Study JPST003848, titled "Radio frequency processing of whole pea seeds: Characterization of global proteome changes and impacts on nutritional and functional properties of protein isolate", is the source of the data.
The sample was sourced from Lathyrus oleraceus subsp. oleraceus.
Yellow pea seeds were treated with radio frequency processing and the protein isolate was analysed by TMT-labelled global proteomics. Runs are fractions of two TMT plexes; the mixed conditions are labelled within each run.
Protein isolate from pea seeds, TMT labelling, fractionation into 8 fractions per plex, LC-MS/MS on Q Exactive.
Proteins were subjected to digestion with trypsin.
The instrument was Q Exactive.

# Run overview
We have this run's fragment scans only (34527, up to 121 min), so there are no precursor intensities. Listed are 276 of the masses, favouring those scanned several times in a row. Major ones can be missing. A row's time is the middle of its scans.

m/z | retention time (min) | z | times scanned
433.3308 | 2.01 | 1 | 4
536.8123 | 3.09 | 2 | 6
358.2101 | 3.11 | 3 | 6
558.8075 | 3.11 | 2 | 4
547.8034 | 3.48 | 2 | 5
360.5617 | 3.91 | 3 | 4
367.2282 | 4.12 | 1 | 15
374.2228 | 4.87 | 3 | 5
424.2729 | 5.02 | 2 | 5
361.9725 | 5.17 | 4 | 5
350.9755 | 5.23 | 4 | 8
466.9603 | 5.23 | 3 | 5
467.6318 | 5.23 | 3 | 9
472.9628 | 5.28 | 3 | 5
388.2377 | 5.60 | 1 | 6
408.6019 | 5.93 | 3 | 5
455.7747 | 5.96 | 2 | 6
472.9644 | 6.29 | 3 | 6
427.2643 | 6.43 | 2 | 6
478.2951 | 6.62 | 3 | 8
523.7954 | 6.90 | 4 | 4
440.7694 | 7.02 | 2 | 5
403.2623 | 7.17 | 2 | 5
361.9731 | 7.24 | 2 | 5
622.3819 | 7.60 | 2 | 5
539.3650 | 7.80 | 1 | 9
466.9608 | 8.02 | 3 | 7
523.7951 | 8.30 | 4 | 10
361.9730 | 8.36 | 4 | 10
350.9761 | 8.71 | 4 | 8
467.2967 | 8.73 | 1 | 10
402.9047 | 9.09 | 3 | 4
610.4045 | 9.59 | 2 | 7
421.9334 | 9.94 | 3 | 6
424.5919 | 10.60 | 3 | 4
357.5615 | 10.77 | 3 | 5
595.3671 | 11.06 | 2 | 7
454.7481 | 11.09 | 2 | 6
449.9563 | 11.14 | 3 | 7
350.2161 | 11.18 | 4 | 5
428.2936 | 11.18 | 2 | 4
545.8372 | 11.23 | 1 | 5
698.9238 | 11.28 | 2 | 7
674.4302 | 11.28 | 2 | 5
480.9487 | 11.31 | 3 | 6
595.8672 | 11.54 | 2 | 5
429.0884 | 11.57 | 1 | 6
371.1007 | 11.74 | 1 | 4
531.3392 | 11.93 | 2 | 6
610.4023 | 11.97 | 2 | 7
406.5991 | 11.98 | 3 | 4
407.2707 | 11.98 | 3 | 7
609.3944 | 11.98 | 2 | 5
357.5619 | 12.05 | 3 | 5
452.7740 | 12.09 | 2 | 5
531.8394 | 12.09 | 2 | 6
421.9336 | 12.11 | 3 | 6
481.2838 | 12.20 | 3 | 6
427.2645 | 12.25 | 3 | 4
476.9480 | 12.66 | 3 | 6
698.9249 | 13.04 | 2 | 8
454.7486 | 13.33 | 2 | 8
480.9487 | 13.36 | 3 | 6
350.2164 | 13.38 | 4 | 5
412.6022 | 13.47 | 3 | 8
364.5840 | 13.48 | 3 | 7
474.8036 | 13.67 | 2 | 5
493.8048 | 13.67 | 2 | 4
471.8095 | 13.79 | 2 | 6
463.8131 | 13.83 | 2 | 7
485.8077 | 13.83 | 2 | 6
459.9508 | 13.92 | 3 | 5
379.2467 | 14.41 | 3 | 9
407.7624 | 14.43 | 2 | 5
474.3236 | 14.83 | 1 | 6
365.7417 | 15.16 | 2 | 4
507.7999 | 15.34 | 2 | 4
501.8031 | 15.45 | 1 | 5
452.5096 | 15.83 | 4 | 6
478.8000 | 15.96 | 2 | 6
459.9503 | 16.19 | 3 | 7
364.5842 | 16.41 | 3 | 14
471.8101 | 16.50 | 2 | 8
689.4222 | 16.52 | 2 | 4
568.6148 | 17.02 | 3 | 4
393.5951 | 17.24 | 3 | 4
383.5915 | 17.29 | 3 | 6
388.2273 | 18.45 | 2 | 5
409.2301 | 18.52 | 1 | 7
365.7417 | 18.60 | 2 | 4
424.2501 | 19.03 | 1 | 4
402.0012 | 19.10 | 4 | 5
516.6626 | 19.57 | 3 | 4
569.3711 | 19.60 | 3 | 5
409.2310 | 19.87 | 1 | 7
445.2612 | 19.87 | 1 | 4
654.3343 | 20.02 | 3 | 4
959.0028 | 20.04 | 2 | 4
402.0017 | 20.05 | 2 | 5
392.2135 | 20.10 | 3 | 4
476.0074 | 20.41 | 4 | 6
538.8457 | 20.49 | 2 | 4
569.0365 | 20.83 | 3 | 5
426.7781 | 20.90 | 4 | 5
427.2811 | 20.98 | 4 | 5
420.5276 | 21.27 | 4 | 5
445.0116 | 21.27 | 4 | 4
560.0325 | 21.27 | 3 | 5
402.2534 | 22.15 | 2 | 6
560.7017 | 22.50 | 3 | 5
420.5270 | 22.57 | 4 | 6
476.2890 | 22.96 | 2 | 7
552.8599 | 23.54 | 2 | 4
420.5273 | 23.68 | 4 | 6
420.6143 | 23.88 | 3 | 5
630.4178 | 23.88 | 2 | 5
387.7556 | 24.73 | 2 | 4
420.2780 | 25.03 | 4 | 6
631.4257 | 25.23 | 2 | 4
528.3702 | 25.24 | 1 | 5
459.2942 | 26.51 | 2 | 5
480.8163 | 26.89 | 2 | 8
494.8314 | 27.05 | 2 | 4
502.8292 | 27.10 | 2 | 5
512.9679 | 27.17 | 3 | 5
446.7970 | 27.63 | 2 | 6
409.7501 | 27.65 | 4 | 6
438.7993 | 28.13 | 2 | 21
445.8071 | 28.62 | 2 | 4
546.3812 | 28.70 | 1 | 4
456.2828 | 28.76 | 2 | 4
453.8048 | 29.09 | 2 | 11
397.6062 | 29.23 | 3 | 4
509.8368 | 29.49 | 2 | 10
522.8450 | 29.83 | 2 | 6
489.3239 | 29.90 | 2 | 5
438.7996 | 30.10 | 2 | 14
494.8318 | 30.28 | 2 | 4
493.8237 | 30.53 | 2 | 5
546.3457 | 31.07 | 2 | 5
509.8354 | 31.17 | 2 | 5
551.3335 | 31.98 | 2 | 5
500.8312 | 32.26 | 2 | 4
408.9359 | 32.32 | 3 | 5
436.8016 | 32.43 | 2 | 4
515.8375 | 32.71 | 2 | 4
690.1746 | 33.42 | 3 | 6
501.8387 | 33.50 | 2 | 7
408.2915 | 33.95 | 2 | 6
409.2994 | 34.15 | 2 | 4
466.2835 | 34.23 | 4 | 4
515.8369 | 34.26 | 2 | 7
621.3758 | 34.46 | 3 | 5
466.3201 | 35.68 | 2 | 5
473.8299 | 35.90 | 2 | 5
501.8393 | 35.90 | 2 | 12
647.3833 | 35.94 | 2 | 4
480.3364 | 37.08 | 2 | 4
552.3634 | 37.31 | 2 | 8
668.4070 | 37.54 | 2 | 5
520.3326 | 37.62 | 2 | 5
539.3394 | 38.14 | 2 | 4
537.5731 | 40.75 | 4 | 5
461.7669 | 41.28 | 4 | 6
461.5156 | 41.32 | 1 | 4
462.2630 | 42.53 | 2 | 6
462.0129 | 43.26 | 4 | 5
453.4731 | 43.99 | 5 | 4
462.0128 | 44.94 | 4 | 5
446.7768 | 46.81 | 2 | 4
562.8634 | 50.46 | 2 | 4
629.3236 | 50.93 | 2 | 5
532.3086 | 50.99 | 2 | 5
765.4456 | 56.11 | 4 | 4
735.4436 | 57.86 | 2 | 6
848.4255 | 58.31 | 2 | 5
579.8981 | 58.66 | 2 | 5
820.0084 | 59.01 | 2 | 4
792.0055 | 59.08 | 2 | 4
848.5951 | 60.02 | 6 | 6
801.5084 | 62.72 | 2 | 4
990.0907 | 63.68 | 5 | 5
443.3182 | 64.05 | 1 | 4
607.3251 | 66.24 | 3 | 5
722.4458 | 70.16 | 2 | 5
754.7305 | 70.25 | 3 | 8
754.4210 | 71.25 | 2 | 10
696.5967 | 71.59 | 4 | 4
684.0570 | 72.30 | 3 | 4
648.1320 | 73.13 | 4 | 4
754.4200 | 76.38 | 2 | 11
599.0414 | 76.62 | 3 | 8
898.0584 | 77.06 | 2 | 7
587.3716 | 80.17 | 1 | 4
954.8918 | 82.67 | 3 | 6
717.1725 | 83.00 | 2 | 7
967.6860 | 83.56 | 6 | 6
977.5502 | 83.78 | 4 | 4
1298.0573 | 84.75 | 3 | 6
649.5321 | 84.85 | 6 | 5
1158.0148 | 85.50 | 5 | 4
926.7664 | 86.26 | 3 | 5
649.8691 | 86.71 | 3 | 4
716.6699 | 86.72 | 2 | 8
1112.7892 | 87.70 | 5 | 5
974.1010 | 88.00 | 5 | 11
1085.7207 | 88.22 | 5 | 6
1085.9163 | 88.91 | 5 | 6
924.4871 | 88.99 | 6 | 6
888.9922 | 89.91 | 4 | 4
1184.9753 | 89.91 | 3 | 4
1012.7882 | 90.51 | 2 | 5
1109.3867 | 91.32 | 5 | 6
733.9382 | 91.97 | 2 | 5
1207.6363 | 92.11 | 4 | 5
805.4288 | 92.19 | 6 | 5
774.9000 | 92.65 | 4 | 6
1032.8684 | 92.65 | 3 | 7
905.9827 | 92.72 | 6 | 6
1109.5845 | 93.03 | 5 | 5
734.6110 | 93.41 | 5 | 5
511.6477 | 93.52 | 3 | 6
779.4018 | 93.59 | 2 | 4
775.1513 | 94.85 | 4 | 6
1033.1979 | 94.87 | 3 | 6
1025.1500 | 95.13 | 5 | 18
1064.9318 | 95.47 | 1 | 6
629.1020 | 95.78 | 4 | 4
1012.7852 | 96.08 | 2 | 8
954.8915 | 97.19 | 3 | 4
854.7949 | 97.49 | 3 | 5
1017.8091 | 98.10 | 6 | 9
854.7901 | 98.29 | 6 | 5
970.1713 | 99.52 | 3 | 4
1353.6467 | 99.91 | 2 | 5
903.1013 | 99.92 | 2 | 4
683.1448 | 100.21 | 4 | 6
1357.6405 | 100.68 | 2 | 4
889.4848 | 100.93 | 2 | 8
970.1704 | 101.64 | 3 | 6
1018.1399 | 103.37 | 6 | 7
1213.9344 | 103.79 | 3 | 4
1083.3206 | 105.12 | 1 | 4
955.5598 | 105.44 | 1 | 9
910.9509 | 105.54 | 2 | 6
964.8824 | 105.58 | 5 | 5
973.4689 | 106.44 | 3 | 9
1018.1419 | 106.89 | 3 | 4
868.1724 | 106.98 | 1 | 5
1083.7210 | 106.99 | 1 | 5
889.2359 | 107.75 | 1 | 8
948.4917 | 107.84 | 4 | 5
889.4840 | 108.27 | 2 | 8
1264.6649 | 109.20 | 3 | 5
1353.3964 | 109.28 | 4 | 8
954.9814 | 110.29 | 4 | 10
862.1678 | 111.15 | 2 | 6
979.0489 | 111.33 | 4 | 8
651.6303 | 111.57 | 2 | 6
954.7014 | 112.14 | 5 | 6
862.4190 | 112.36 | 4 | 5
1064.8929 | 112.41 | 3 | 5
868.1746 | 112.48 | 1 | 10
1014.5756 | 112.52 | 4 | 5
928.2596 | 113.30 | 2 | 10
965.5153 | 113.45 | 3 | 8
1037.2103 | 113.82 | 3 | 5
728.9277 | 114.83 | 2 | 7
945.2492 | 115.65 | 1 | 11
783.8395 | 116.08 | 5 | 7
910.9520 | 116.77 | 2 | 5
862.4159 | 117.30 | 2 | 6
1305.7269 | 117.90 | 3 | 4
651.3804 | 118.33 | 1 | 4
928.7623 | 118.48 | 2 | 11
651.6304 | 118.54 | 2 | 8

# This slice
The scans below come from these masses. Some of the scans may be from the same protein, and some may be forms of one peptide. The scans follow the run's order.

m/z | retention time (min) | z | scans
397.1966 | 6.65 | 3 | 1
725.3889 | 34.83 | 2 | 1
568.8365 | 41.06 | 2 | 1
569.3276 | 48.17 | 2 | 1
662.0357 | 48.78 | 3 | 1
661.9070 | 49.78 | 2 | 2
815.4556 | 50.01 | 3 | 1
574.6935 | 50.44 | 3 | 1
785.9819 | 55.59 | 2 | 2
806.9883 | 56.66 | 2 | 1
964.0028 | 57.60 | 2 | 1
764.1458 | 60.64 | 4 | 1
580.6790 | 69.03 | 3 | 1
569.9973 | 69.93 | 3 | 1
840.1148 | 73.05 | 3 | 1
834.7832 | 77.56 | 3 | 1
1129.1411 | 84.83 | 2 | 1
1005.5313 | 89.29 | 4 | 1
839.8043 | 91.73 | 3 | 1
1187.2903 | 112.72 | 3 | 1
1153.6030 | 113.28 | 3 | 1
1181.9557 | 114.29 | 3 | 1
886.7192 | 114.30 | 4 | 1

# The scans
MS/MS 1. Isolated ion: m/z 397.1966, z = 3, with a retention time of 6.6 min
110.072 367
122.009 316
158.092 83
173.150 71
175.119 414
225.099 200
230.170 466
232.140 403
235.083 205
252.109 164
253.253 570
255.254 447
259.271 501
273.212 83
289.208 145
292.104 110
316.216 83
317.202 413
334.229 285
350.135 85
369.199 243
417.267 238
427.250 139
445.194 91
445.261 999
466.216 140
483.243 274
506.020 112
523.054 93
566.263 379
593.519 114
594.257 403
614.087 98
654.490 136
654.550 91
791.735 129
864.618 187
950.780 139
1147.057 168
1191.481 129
Explained peaks: 110.072 -> H immonium, 158.092 -> y1-NH3, 175.119 -> y1, 230.170 -> whole tag, 232.140 -> y2, 252.109 -> int. NH, 289.208 -> a1, 317.202 -> b1, 369.199 -> y3, 417.267 -> a2, 427.250 -> b2-H2O, 445.261 -> b2, 466.216 -> y4-NH3, 483.243 -> y4, 566.263 -> a3, 594.257 -> b3
Proposed sequence: [+229.1629]-SQC[+45.9877]INHGR
Match confidence: 90%

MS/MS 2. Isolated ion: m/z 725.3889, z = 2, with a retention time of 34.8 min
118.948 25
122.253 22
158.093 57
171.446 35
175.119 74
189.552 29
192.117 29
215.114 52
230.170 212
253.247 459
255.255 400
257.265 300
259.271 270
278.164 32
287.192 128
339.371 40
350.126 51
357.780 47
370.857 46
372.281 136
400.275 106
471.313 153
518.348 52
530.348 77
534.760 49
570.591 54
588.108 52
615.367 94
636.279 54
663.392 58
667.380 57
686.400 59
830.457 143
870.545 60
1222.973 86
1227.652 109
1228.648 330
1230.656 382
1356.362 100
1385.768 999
Explained peaks: 158.093 -> y1-NH3, 175.119 -> y1, 215.114 -> y2-NH3, 230.170 -> whole tag, 287.192 -> b1, 372.281 -> a2, 400.275 -> b2, 471.313 -> b3, 615.367 -> b5, 686.400 -> b6, 830.457 -> b8
Proposed sequence: [TMT6plex]-GLASGASGM[Oxidation]AGLGR
Match confidence: 99%

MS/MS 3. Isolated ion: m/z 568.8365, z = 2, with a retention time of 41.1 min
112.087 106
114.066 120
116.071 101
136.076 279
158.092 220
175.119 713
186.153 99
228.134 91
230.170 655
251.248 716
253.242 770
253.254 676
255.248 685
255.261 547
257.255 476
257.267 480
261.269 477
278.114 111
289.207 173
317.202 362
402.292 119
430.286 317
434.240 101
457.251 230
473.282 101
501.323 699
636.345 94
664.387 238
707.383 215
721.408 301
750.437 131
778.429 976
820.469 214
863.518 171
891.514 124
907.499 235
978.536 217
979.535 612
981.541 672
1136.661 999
Explained peaks: 112.087 -> R-NH3 immonium, 136.076 -> Y immonium, 158.092 -> y1-NH3, 175.119 -> y1, 228.134 -> int. GGL, 230.170 -> whole tag, 278.114 -> int. YGG, 289.207 -> a1, 317.202 -> b1, 402.292 -> a2, 430.286 -> b2, 473.282 -> y5, 501.323 -> b3, 636.345 -> y6, 664.387 -> b4, 707.383 -> y7, 721.408 -> b5, 750.437 -> a6, 778.429 -> b6, 820.469 -> y8, 863.518 -> a7, 891.514 -> b7, 1136.661 -> prec
Proposed sequence: [TMT6plex]-SLAYGGLAR
Match confidence: 99%

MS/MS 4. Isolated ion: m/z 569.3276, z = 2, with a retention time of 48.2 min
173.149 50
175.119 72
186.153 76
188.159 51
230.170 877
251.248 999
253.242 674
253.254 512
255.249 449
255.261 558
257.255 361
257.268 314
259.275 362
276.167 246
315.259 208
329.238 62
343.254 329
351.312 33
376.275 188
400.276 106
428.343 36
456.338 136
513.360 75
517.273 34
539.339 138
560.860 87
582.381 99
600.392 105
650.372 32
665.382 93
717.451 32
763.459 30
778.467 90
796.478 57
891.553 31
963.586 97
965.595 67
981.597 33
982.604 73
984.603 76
Explained peaks: 175.119 -> y1, 230.170 -> whole tag, 276.167 -> y2, 329.238 -> b1, 400.276 -> b2, 513.360 -> b3
Proposed sequence: [TMT6plex]-VAIFSDTR
Match confidence: 70%
Also possible: [TMT6plex]-VAISFDTR, probability 20%
These differ by one swap of neighbours.

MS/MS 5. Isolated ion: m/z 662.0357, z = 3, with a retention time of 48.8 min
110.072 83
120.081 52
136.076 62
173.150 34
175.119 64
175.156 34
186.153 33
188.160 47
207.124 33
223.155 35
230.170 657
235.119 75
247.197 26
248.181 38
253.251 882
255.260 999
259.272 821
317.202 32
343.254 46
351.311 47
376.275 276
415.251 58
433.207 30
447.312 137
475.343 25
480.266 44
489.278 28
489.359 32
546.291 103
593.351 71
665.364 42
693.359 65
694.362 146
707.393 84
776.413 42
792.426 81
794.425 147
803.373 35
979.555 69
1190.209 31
Explained peaks: 136.076 -> Y immonium, 230.170 -> whole tag, 317.202 -> b1, 376.275 -> y1, 447.312 -> y2, 480.266 -> b2, 593.351 -> b3, 707.393 -> b4, 776.413 -> b5-H2O, 794.425 -> b5
Proposed sequence: [TMT6plex]-SYLNSLNQSSNVAK[TMT6plex] picked at isotope +1
Match confidence: 95%

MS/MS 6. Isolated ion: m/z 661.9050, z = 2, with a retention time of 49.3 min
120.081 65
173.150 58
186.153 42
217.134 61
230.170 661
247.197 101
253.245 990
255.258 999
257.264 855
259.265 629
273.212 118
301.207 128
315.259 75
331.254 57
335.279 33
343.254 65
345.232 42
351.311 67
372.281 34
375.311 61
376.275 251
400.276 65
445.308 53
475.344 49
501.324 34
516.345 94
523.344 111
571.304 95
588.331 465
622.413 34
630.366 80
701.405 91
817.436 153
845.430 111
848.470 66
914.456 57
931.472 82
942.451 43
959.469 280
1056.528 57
Explained peaks: 120.081 -> F immonium, 230.170 -> whole tag, 273.212 -> a1, 301.207 -> b1, 372.281 -> a2, 376.275 -> y1, 400.276 -> b2, 475.344 -> y2, 501.324 -> b3, 622.413 -> y3, 630.366 -> b4, 701.405 -> b5, 848.470 -> b6
Proposed sequence: [TMT6plex]-AVTEAFVK[TMT6plex]
Match confidence: 90%

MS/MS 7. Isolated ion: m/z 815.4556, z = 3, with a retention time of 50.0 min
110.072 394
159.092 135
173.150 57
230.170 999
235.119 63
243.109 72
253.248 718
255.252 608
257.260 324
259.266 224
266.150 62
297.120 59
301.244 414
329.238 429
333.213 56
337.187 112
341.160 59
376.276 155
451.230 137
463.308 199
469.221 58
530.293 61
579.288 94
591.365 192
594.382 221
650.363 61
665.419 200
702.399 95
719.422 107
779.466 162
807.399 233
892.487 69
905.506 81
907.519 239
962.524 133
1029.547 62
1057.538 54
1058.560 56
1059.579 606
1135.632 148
Explained peaks: 110.072 -> H immonium, 159.092 -> W immonium, 230.170 -> whole tag, 235.119 -> int. HP, 243.109 -> int. NQ, 266.150 -> int. PPA, 301.244 -> a1, 329.238 -> b1, 337.187 -> int. PPAA, 341.160 -> int. PGW, 376.276 -> y1, 451.230 -> int. PPAAN, 463.308 -> y2, 469.221 -> int. PGWQ, 530.293 -> y7(2+), 579.288 -> int. PPAANQ, 591.365 -> y3, 594.382 -> b4, 665.419 -> b5, 702.399 -> y4-NH3, 719.422 -> y4, 779.466 -> b6, 905.506 -> y5, 907.519 -> b7, 962.524 -> y6, 1058.560 -> y17(2+), 1059.579 -> y7, 1135.632 -> b9
Proposed sequence: [TMT6plex]-VPPAANQVELHPGWQQSK[TMT6plex]
Match confidence: 99%

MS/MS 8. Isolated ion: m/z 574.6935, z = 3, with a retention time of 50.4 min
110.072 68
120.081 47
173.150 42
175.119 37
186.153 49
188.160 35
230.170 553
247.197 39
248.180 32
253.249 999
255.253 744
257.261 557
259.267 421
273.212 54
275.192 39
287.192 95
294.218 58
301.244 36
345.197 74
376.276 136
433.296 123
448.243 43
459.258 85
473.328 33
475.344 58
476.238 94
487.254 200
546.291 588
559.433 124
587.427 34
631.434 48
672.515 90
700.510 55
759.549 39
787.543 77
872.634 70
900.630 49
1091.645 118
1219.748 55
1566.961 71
Explained peaks: 120.081 -> F immonium, 230.170 -> whole tag, 294.218 -> b1(2+), 376.276 -> y1, 475.344 -> y2, 559.433 -> a1, 587.427 -> b1, 631.434 -> y4, 672.515 -> a2, 700.510 -> b2, 1091.645 -> b5
Proposed sequence: [TMT6plex]-K[TMT6plex]LFEDGVVK[TMT6plex]
Match confidence: 90%

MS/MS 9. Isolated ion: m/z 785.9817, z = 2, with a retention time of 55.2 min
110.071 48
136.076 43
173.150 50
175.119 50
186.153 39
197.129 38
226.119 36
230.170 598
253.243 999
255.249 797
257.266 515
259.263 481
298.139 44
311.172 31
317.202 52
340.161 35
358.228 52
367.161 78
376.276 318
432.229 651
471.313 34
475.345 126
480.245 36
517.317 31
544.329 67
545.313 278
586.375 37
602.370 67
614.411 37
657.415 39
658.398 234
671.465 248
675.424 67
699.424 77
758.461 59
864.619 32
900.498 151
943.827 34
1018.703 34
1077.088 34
Explained peaks: 230.170 -> whole tag, 311.172 -> int. NPV, 317.202 -> b1, 340.161 -> int. QNP, 376.276 -> y1, 432.229 -> b2, 475.345 -> y2, 517.317 -> a3, 545.313 -> b3, 658.398 -> b4, 671.465 -> y4, 900.498 -> b6
Proposed sequence: [TMT6plex]-SDILQNPVVK[TMT6plex]
Match confidence: 99%

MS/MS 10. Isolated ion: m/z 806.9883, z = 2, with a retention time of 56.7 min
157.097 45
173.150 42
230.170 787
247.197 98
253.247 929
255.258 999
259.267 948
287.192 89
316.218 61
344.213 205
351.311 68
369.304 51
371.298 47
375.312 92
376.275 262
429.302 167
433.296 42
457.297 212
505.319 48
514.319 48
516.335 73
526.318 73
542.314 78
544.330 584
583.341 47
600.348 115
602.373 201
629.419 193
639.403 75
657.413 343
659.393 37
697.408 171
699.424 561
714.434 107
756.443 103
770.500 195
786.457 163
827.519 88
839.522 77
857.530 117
Explained peaks: 230.170 -> whole tag, 376.275 -> y1, 639.403 -> y4-H2O, 657.413 -> y4, 699.424 -> b4, 756.443 -> b5, 770.500 -> y5, 839.522 -> y6-H2O, 857.530 -> y6
Proposed sequence: [TMT6plex]-LINEGSLSPPK[TMT6plex]
Match confidence: 75%
Also possible: something unlisted, probability 25%

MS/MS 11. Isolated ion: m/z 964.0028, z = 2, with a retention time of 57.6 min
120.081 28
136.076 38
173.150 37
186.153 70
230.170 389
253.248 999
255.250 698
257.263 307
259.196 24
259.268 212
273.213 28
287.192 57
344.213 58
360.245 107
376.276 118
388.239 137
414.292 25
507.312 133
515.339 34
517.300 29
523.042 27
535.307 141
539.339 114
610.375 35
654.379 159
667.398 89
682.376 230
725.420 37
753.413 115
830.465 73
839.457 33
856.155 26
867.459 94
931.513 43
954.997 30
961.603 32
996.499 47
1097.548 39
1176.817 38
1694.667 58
Explained peaks: 120.081 -> F immonium, 136.076 -> Y immonium, 230.170 -> whole tag, 259.196 -> a1, 287.192 -> b1, 360.245 -> a2, 376.276 -> y1, 388.239 -> b2, 507.312 -> a3, 517.300 -> b3-H2O, 535.307 -> b3, 539.339 -> y2, 610.375 -> y3, 654.379 -> a4, 667.398 -> y4, 682.376 -> b4, 725.420 -> a5, 753.413 -> b5, 830.465 -> y5, 839.457 -> a6, 867.459 -> b6, 931.513 -> y6, 954.997 -> prec-H2O(2+), 996.499 -> b7, 1097.548 -> b8
Proposed sequence: [TMT6plex]-GTFFANETYGAYK[TMT6plex]
Match confidence: 99%

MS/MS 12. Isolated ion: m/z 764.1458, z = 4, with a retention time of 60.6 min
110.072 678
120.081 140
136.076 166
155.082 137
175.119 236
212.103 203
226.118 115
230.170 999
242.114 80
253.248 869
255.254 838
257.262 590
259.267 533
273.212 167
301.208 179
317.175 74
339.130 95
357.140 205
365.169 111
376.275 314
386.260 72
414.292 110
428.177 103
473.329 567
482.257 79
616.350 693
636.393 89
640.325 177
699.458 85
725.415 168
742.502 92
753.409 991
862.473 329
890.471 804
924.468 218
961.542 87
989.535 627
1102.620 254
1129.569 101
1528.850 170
Explained peaks: 110.072 -> H immonium, 120.081 -> F immonium, 136.076 -> Y immonium, 230.170 -> whole tag, 376.275 -> y1, 473.329 -> y2, 482.257 -> b2, 636.393 -> y3, 640.325 -> b4, 725.415 -> a5, 753.409 -> b5, 924.468 -> b7
Proposed sequence: [TMT6plex]-HDSAIGNFGIPQYGGSM[Oxidation]AGNVVYPK[TMT6plex]
Match confidence: 90%

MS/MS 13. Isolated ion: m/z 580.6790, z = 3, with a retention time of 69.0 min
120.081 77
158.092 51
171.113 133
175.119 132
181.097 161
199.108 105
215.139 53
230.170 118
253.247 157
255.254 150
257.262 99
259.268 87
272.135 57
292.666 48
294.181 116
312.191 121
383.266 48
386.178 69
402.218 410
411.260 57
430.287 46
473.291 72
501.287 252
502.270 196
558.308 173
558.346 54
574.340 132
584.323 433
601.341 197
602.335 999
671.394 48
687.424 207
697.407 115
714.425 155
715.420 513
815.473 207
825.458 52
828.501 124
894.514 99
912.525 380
Explained peaks: 158.092 -> y1-NH3, 171.113 -> int. PT-CO, 175.119 -> y1, 181.097 -> int. PT-H2O, 199.108 -> int. PT, 215.139 -> int. TI, 230.170 -> whole tag, 272.135 -> y2-NH3, 294.181 -> int. LPT-H2O, 312.191 -> int. LPT, 386.178 -> y3-NH3, 402.218 -> b2, 411.260 -> int. PTLV, 473.291 -> a3, 501.287 -> b3, 502.270 -> y4, 574.340 -> a4, 584.323 -> b4-H2O, 601.341 -> y5, 602.335 -> b4, 687.424 -> a5, 697.407 -> b5-H2O, 714.425 -> y6, 715.420 -> b5, 815.473 -> y7, 828.501 -> b6, 894.514 -> y8-H2O, 912.525 -> y8
Proposed sequence: [TMT6plex]-GDVTILPTLVVNNR
Match confidence: 99%

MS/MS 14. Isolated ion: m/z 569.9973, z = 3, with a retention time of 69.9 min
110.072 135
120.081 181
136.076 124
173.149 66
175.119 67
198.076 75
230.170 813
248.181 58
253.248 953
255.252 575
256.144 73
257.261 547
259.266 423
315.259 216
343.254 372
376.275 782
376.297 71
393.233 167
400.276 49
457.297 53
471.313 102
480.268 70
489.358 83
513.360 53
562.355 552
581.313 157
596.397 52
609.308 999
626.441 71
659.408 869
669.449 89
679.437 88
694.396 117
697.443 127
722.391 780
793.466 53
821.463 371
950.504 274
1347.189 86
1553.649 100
Explained peaks: 136.076 -> Y immonium, 230.170 -> whole tag, 376.275 -> y1, 393.233 -> b1, 480.268 -> b2, 562.355 -> y2, 581.313 -> a3, 609.308 -> b3, 659.408 -> y3, 694.396 -> a4, 722.391 -> b4, 793.466 -> a5, 821.463 -> b5, 950.504 -> b6
Proposed sequence: [TMT6plex]-YSELVEVPWK[TMT6plex]
Match confidence: 99%

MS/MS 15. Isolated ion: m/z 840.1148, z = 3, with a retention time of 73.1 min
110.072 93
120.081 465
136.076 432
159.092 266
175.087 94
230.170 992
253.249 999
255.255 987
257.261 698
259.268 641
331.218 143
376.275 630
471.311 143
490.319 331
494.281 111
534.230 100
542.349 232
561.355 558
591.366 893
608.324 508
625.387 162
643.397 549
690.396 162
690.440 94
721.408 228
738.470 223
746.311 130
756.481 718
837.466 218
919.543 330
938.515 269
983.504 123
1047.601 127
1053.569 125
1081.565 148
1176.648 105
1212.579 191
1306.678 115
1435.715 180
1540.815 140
Explained peaks: 120.081 -> F immonium, 136.076 -> Y immonium, 230.170 -> whole tag, 376.275 -> y1, 471.311 -> b3, 542.349 -> b4, 561.355 -> y3, 625.387 -> b5-H2O, 643.397 -> b5, 690.396 -> y4, 738.470 -> b6-H2O, 756.481 -> b6, 837.466 -> y5, 919.543 -> b7, 938.515 -> y6, 1047.601 -> b8, 1176.648 -> b9
Proposed sequence: [TMT6plex]-AGLATLYQEGSM[Oxidation]LTFEGQK[TMT6plex]
Match confidence: 99%

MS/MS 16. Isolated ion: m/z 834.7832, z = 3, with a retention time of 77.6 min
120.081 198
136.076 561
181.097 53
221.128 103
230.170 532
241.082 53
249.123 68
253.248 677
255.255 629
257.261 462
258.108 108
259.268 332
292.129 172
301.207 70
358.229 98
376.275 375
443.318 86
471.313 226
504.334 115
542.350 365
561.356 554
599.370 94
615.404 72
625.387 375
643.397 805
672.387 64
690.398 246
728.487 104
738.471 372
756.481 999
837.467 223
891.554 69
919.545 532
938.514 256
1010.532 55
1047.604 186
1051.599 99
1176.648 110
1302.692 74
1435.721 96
Compared with scan 15, this peptide measures about 15.99 Da lighter. The peaks in common include that scan's b7, b8, b9, y1, y3, y4, y5 and y6.
Explained peaks: 120.081 -> F immonium, 136.076 -> Y immonium, 221.128 -> int. TF-CO, 230.170 -> whole tag, 249.123 -> int. TF, 258.108 -> int. QE, 292.129 -> int. YQ, 301.207 -> b1, 358.229 -> b2, 376.275 -> y1, 443.318 -> a3, 471.313 -> b3, 504.334 -> y2, 542.350 -> b4, 561.356 -> y3, 615.404 -> a5, 625.387 -> b5-H2O, 643.397 -> b5, 672.387 -> y4-H2O, 690.398 -> y4, 728.487 -> a6, 738.471 -> b6-H2O, 756.481 -> b6, 837.467 -> y5, 891.554 -> a7, 919.545 -> b7, 938.514 -> y6, 1047.604 -> b8, 1051.599 -> y7, 1176.648 -> b9, 1302.692 -> b11-H2O
Proposed sequence: [TMT6plex]-AGLATLYQEGSMLTFEGQK[TMT6plex]
Match confidence: 99%

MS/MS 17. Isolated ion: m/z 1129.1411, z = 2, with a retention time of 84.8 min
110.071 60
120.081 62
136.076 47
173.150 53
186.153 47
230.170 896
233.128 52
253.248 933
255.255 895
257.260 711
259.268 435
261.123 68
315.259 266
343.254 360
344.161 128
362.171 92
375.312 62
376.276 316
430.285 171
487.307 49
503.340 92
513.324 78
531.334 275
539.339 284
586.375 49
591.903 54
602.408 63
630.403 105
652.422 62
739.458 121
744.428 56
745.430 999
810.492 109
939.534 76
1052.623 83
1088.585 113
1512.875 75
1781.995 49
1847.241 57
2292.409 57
Explained peaks: 136.076 -> Y immonium, 230.170 -> whole tag, 233.128 -> int. PY-CO, 261.123 -> int. PY, 315.259 -> a1, 343.254 -> b1, 344.161 -> int. PYT-H2O, 362.171 -> int. PYT, 376.276 -> y1, 430.285 -> b2, 503.340 -> a3, 513.324 -> b3-H2O, 531.334 -> b3, 539.339 -> y2, 602.408 -> a4, 630.403 -> b4, 652.422 -> y3, 739.458 -> y4, 745.430 -> b5, 810.492 -> y5, 939.534 -> y6, 1052.623 -> y7, 1088.585 -> b8-H2O
Proposed sequence: [TMT6plex]-ISTVDPYTVLEASIYK[TMT6plex]
Match confidence: 99%

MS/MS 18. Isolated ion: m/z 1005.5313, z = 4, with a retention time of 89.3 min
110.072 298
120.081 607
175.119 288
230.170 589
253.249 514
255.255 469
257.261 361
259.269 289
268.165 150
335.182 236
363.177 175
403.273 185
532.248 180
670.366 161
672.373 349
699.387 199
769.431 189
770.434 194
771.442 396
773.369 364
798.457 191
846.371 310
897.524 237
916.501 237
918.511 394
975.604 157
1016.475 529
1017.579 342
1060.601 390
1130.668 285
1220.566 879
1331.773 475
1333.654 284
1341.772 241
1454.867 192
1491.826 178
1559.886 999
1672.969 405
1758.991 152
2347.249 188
Explained peaks: 110.072 -> H immonium, 120.081 -> F immonium, 175.119 -> y1, 230.170 -> whole tag, 268.165 -> int. PVA, 363.177 -> int. PAGH, 532.248 -> y4, 699.387 -> b5, 770.434 -> b6, 846.371 -> y7, 1016.475 -> y9, 1220.566 -> y11, 1333.654 -> y12, 1491.826 -> b13, 1758.991 -> b16
Proposed sequence: [TMT6plex]-LSPGDAFVIPAGHPVAINASSDLNLIGFGINAENNER
Match confidence: 40%
Also possible: something unlisted, probability 60%

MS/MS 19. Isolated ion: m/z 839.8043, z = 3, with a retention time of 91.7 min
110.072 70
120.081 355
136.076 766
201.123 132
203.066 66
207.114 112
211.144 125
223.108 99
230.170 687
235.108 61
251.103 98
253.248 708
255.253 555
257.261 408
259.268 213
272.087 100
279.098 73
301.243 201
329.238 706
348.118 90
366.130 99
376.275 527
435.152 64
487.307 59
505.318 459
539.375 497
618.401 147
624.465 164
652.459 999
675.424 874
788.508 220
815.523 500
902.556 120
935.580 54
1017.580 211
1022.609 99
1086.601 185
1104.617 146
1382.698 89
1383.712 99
Explained peaks: 120.081 -> F immonium, 136.076 -> Y immonium, 201.123 -> int. IS, 203.066 -> int. SD, 207.114 -> int. SF-CO, 211.144 -> int. PL, 223.108 -> int. YS-CO, 230.170 -> whole tag, 235.108 -> int. SF, 251.103 -> int. YS, 279.098 -> int. YD, 301.243 -> a1, 329.238 -> b1, 348.118 -> int. YSD-H2O, 366.130 -> int. YSD, 376.275 -> y1, 487.307 -> y2-H2O, 505.318 -> y2, 539.375 -> b3, 618.401 -> y3, 624.465 -> a4, 652.459 -> b4, 675.424 -> y4, 788.508 -> y5, 815.523 -> b5, 902.556 -> b6, 935.580 -> y6, 1017.580 -> b7, 1022.609 -> y7, 1086.601 -> b8-H2O, 1104.617 -> b8, 1382.698 -> b10, 1383.712 -> b10 M+1
Proposed sequence: [TMT6plex]-VPLIYSDSYDISFLGIEK[TMT6plex]
Match confidence: 99%

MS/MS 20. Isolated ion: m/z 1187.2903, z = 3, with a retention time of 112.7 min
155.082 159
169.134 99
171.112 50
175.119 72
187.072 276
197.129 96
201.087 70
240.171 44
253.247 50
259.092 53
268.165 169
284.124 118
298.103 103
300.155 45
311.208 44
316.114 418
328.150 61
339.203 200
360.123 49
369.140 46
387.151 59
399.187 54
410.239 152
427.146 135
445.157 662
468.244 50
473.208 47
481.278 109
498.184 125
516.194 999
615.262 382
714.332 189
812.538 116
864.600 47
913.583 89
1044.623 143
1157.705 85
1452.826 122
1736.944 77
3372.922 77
Explained peaks: 155.082 -> int. PG, 169.134 -> int. PV-CO, 171.112 -> int. AV, 175.119 -> y1, 187.072 -> b2, 197.129 -> int. PV, 201.087 -> int. EA, 259.092 -> int. EE, 268.165 -> int. PVA, 284.124 -> int. PGE, 298.103 -> b3-H2O, 300.155 -> int. EAV, 316.114 -> b3, 339.203 -> int. PVAA, 360.123 -> int. PM[Oxidation]D, 387.151 -> int. GEEA, 410.239 -> int. PVAAA, 427.146 -> b4-H2O, 445.157 -> b4, 473.208 -> int. PM[Oxidation]DI, 481.278 -> int. PVAAAA, 498.184 -> b5-H2O, 516.194 -> b5, 615.262 -> b6, 714.332 -> b7, 812.538 -> y7, 913.583 -> y8, 1044.623 -> y9, 1157.705 -> y10, 1452.826 -> y13-CH4SO
Proposed sequence: [Acetyl]-SGEEAVVVAEPVAAAAPGIPGEPM[Oxidation]DIMTALQLVLR
Match confidence: 90%

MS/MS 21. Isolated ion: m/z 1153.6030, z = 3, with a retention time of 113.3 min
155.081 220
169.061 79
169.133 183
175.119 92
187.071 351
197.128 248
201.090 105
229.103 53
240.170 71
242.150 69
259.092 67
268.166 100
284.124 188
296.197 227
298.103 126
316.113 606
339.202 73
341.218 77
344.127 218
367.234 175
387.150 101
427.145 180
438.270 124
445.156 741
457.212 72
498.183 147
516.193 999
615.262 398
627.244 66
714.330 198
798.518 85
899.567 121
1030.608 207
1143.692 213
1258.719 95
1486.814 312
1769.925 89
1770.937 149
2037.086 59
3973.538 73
Explained peaks: 155.081 -> int. PG, 169.061 -> b2-H2O, 169.133 -> int. PV-CO, 175.119 -> y1, 187.071 -> b2, 197.128 -> int. PV, 229.103 -> int. PM, 242.150 -> int. QL, 259.092 -> int. EE, 268.166 -> int. PGI, 284.124 -> int. PGE, 296.197 -> int. PVV, 298.103 -> b3-H2O, 316.113 -> b3, 339.202 -> int. VAAP, 341.218 -> int. VQL, 344.127 -> int. PMD, 367.234 -> int. PVVA, 387.150 -> int. GEEA, 427.145 -> b4-H2O, 438.270 -> int. PVVAA, 445.156 -> b4, 457.212 -> int. PMDI, 498.183 -> b5-H2O, 516.193 -> b5, 615.262 -> b6, 627.244 -> int. PGEPMD, 714.330 -> b7, 798.518 -> y7, 899.567 -> y8, 1030.608 -> y9, 1143.692 -> y10, 1258.719 -> y11, 1486.814 -> y13, 1769.925 -> y16, 1770.937 -> y16 M+1, 2037.086 -> y19
Proposed sequence: [Acetyl]-SGEEAVVAAEPVVAAPGIPGEPMDIMTAVQLVLR
Match confidence: 90%

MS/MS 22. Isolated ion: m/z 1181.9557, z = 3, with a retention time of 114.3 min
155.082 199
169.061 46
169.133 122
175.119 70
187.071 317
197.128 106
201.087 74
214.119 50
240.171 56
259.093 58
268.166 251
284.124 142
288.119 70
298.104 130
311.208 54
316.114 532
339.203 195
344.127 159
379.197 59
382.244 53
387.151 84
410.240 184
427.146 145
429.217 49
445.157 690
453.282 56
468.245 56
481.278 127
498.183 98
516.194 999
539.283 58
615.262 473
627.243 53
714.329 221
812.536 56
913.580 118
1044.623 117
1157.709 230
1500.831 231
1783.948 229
Against scan 20, this peptide measures about 16.00 Da lighter. Recurring here: scan 20's b5, b6, b7, y1, y7, y8, y9 and y10.
Explained peaks: 155.082 -> int. PG, 169.061 -> b2-H2O, 169.133 -> int. PV-CO, 175.119 -> y1, 187.071 -> b2, 197.128 -> int. PV, 201.087 -> int. EA, 214.119 -> int. AAA, 259.093 -> int. EE, 268.166 -> int. PVA, 284.124 -> int. PGE, 288.119 -> a3, 298.104 -> b3-H2O, 316.114 -> b3, 339.203 -> int. PVAA, 344.127 -> int. PMD, 387.151 -> int. GEEA, 410.240 -> int. PVAAA, 427.146 -> b4-H2O, 445.157 -> b4, 481.278 -> int. PVAAAA, 498.183 -> b5-H2O, 516.194 -> b5, 615.262 -> b6, 627.243 -> int. PGEPMD, 714.329 -> b7, 812.536 -> y7, 913.580 -> y8, 1044.623 -> y9, 1157.709 -> y10, 1500.831 -> y13, 1783.948 -> y16
Proposed sequence: [Acetyl]-SGEEAVVVAEPVAAAAPGIPGEPMDIMTALQLVLR
Match confidence: 90%

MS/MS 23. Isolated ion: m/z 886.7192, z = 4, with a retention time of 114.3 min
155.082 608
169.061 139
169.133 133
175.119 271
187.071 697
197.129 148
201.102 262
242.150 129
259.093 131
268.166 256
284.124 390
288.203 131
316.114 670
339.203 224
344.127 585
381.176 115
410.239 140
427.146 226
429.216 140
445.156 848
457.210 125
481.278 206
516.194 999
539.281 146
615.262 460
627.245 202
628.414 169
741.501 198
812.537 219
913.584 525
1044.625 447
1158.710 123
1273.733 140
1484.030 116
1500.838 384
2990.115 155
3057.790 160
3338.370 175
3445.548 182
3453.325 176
Same neutral mass as scan 22, in a different charge state and at about the same time. Shared peaks include scan 22's b4, b5, b6, y1, y7, y8, y9 and y13.
Explained peaks: 155.082 -> int. PG, 169.061 -> b2-H2O, 169.133 -> int. PV-CO, 175.119 -> y1, 187.071 -> b2, 197.129 -> int. PV, 242.150 -> int. LQ, 259.093 -> int. EE, 268.166 -> int. PVA, 284.124 -> int. PGE, 288.203 -> y2, 316.114 -> b3, 339.203 -> int. PVAA, 344.127 -> int. PMD, 381.176 -> int. PGEP, 410.239 -> int. PVAAA, 427.146 -> b4-H2O, 445.156 -> b4, 457.210 -> int. PMDI, 481.278 -> int. PVAAAA, 516.194 -> b5, 615.262 -> b6, 627.245 -> int. PGEPMD, 628.414 -> y5, 741.501 -> y6, 812.537 -> y7, 913.584 -> y8, 1044.625 -> y9, 1500.838 -> y13
Proposed sequence: [Acetyl]-SGEEAVVVAEPVAAAAPGIPGEPMDIMTALQLVLR
Match confidence: 90%

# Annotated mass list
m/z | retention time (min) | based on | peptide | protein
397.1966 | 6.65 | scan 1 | [+229.1629]-SQC[+45.9877]INHGR | BP80
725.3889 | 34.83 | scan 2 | [TMT6plex]-GLASGASGM[Oxidation]AGLGR | GLC7-interacting protein 2 (A0A9D4W6E2)
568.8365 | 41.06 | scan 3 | [TMT6plex]-SLAYGGLAR | 40S ribosomal protein S12 (A0A9D4VXW5)
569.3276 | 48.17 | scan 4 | [TMT6plex]-VAIFSDTR (uncertain) | Long chain acyl-CoA synthetase 8 (A0A9D4WRR2), if the peptide is right
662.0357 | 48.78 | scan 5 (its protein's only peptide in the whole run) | [TMT6plex]-SYLNSLNQSSNVAK[TMT6plex] picked at isotope +1 | histone deacetylase (A0A9D4W001) (rests on one peptide)
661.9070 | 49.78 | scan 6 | [TMT6plex]-AVTEAFVK[TMT6plex] | GLC7-interacting protein 2 (A0A9D4W6E2)
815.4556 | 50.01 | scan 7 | [TMT6plex]-VPPAANQVELHPGWQQSK[TMT6plex] | NADPH-dependent aldo-keto reductase (A0A9D4W070)
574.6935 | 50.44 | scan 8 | [TMT6plex]-K[TMT6plex]LFEDGVVK[TMT6plex] | NADPH-dependent aldo-keto reductase (A0A9D4W070)
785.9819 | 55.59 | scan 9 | [TMT6plex]-SDILQNPVVK[TMT6plex] | NADPH-dependent aldo-keto reductase (A0A9D4W070)
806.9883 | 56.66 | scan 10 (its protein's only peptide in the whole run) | [TMT6plex]-LINEGSLSPPK[TMT6plex] (uncertain) | PWI domain-containing protein (A0A9D4VVZ1), if the peptide is right (rests on one peptide)
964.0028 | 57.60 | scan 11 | [TMT6plex]-GTFFANETYGAYK[TMT6plex] | NADPH-dependent aldo-keto reductase (A0A9D4W070)
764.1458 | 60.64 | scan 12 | [TMT6plex]-HDSAIGNFGIPQYGGSM[Oxidation]AGNVVYPK[TMT6plex] | BP80
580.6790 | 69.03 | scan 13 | [TMT6plex]-GDVTILPTLVVNNR | BP80
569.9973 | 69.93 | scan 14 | [TMT6plex]-YSELVEVPWK[TMT6plex] | Long chain acyl-CoA synthetase 8 (A0A9D4WRR2)
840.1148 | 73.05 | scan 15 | [TMT6plex]-AGLATLYQEGSM[Oxidation]LTFEGQK[TMT6plex] | Nuclear transport factor 2A (A0A9D4VLY8)
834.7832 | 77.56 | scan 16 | [TMT6plex]-AGLATLYQEGSMLTFEGQK[TMT6plex] | Nuclear transport factor 2A (A0A9D4VLY8)
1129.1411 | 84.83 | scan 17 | [TMT6plex]-ISTVDPYTVLEASIYK[TMT6plex] | GLC7-interacting protein 2 (A0A9D4W6E2)
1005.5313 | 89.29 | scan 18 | [TMT6plex]-LSPGDAFVIPAGHPVAINASSDLNLIGFGINAENNER (only a guess) | -
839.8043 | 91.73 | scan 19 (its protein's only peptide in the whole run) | [TMT6plex]-VPLIYSDSYDISFLGIEK[TMT6plex] | histone deacetylase (A0A9D4W001) (rests on one peptide)
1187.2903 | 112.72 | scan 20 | [Acetyl]-SGEEAVVVAEPVAAAAPGIPGEPM[Oxidation]DIMTALQLVLR | 40S ribosomal protein S12 (A0A9D4VXW5)
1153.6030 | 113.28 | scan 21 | [Acetyl]-SGEEAVVAAEPVVAAPGIPGEPMDIMTAVQLVLR | a variant or close relative of 40S ribosomal protein S12 (A0A9D4VXW5)
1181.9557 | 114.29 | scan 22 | [Acetyl]-SGEEAVVVAEPVAAAAPGIPGEPMDIMTALQLVLR | 40S ribosomal protein S12 (A0A9D4VXW5)
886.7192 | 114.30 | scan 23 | [Acetyl]-SGEEAVVVAEPVAAAAPGIPGEPMDIMTALQLVLR | 40S ribosomal protein S12 (A0A9D4VXW5)

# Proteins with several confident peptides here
- Scans 1, 12 and 13: 3 peptides of Vacuolar-sorting receptor 1 (BP80, P93484). These scans cover residues 43-67, 248-255 and 364-377 of its 623 residues.
- Scans 2, 6 and 17: 3 peptides of GLC7-interacting protein 2 (KIW84_061702, A0A9D4W6E2). These scans cover residues 170-183 and 291-314 of its 436 residues.
- Scans 3, 20, 21, 22 and 23: 3 peptides of 40S ribosomal protein S12 (KIW84_076957, A0A9D4VXW5) or of its close relatives.
- Scans 5 and 19: 2 peptides of histone deacetylase (KIW84_060565, A0A9D4W001). These scans cover residues 33-50 and 95-108 of its 347 residues.
- Scans 7, 8, 9 and 11: 4 peptides of NADPH-dependent aldo-keto reductase (KIW84_076560, A0A9D4W070). These scans cover residues 67-75, 177-194, 220-229 and 294-306 of its 316 residues.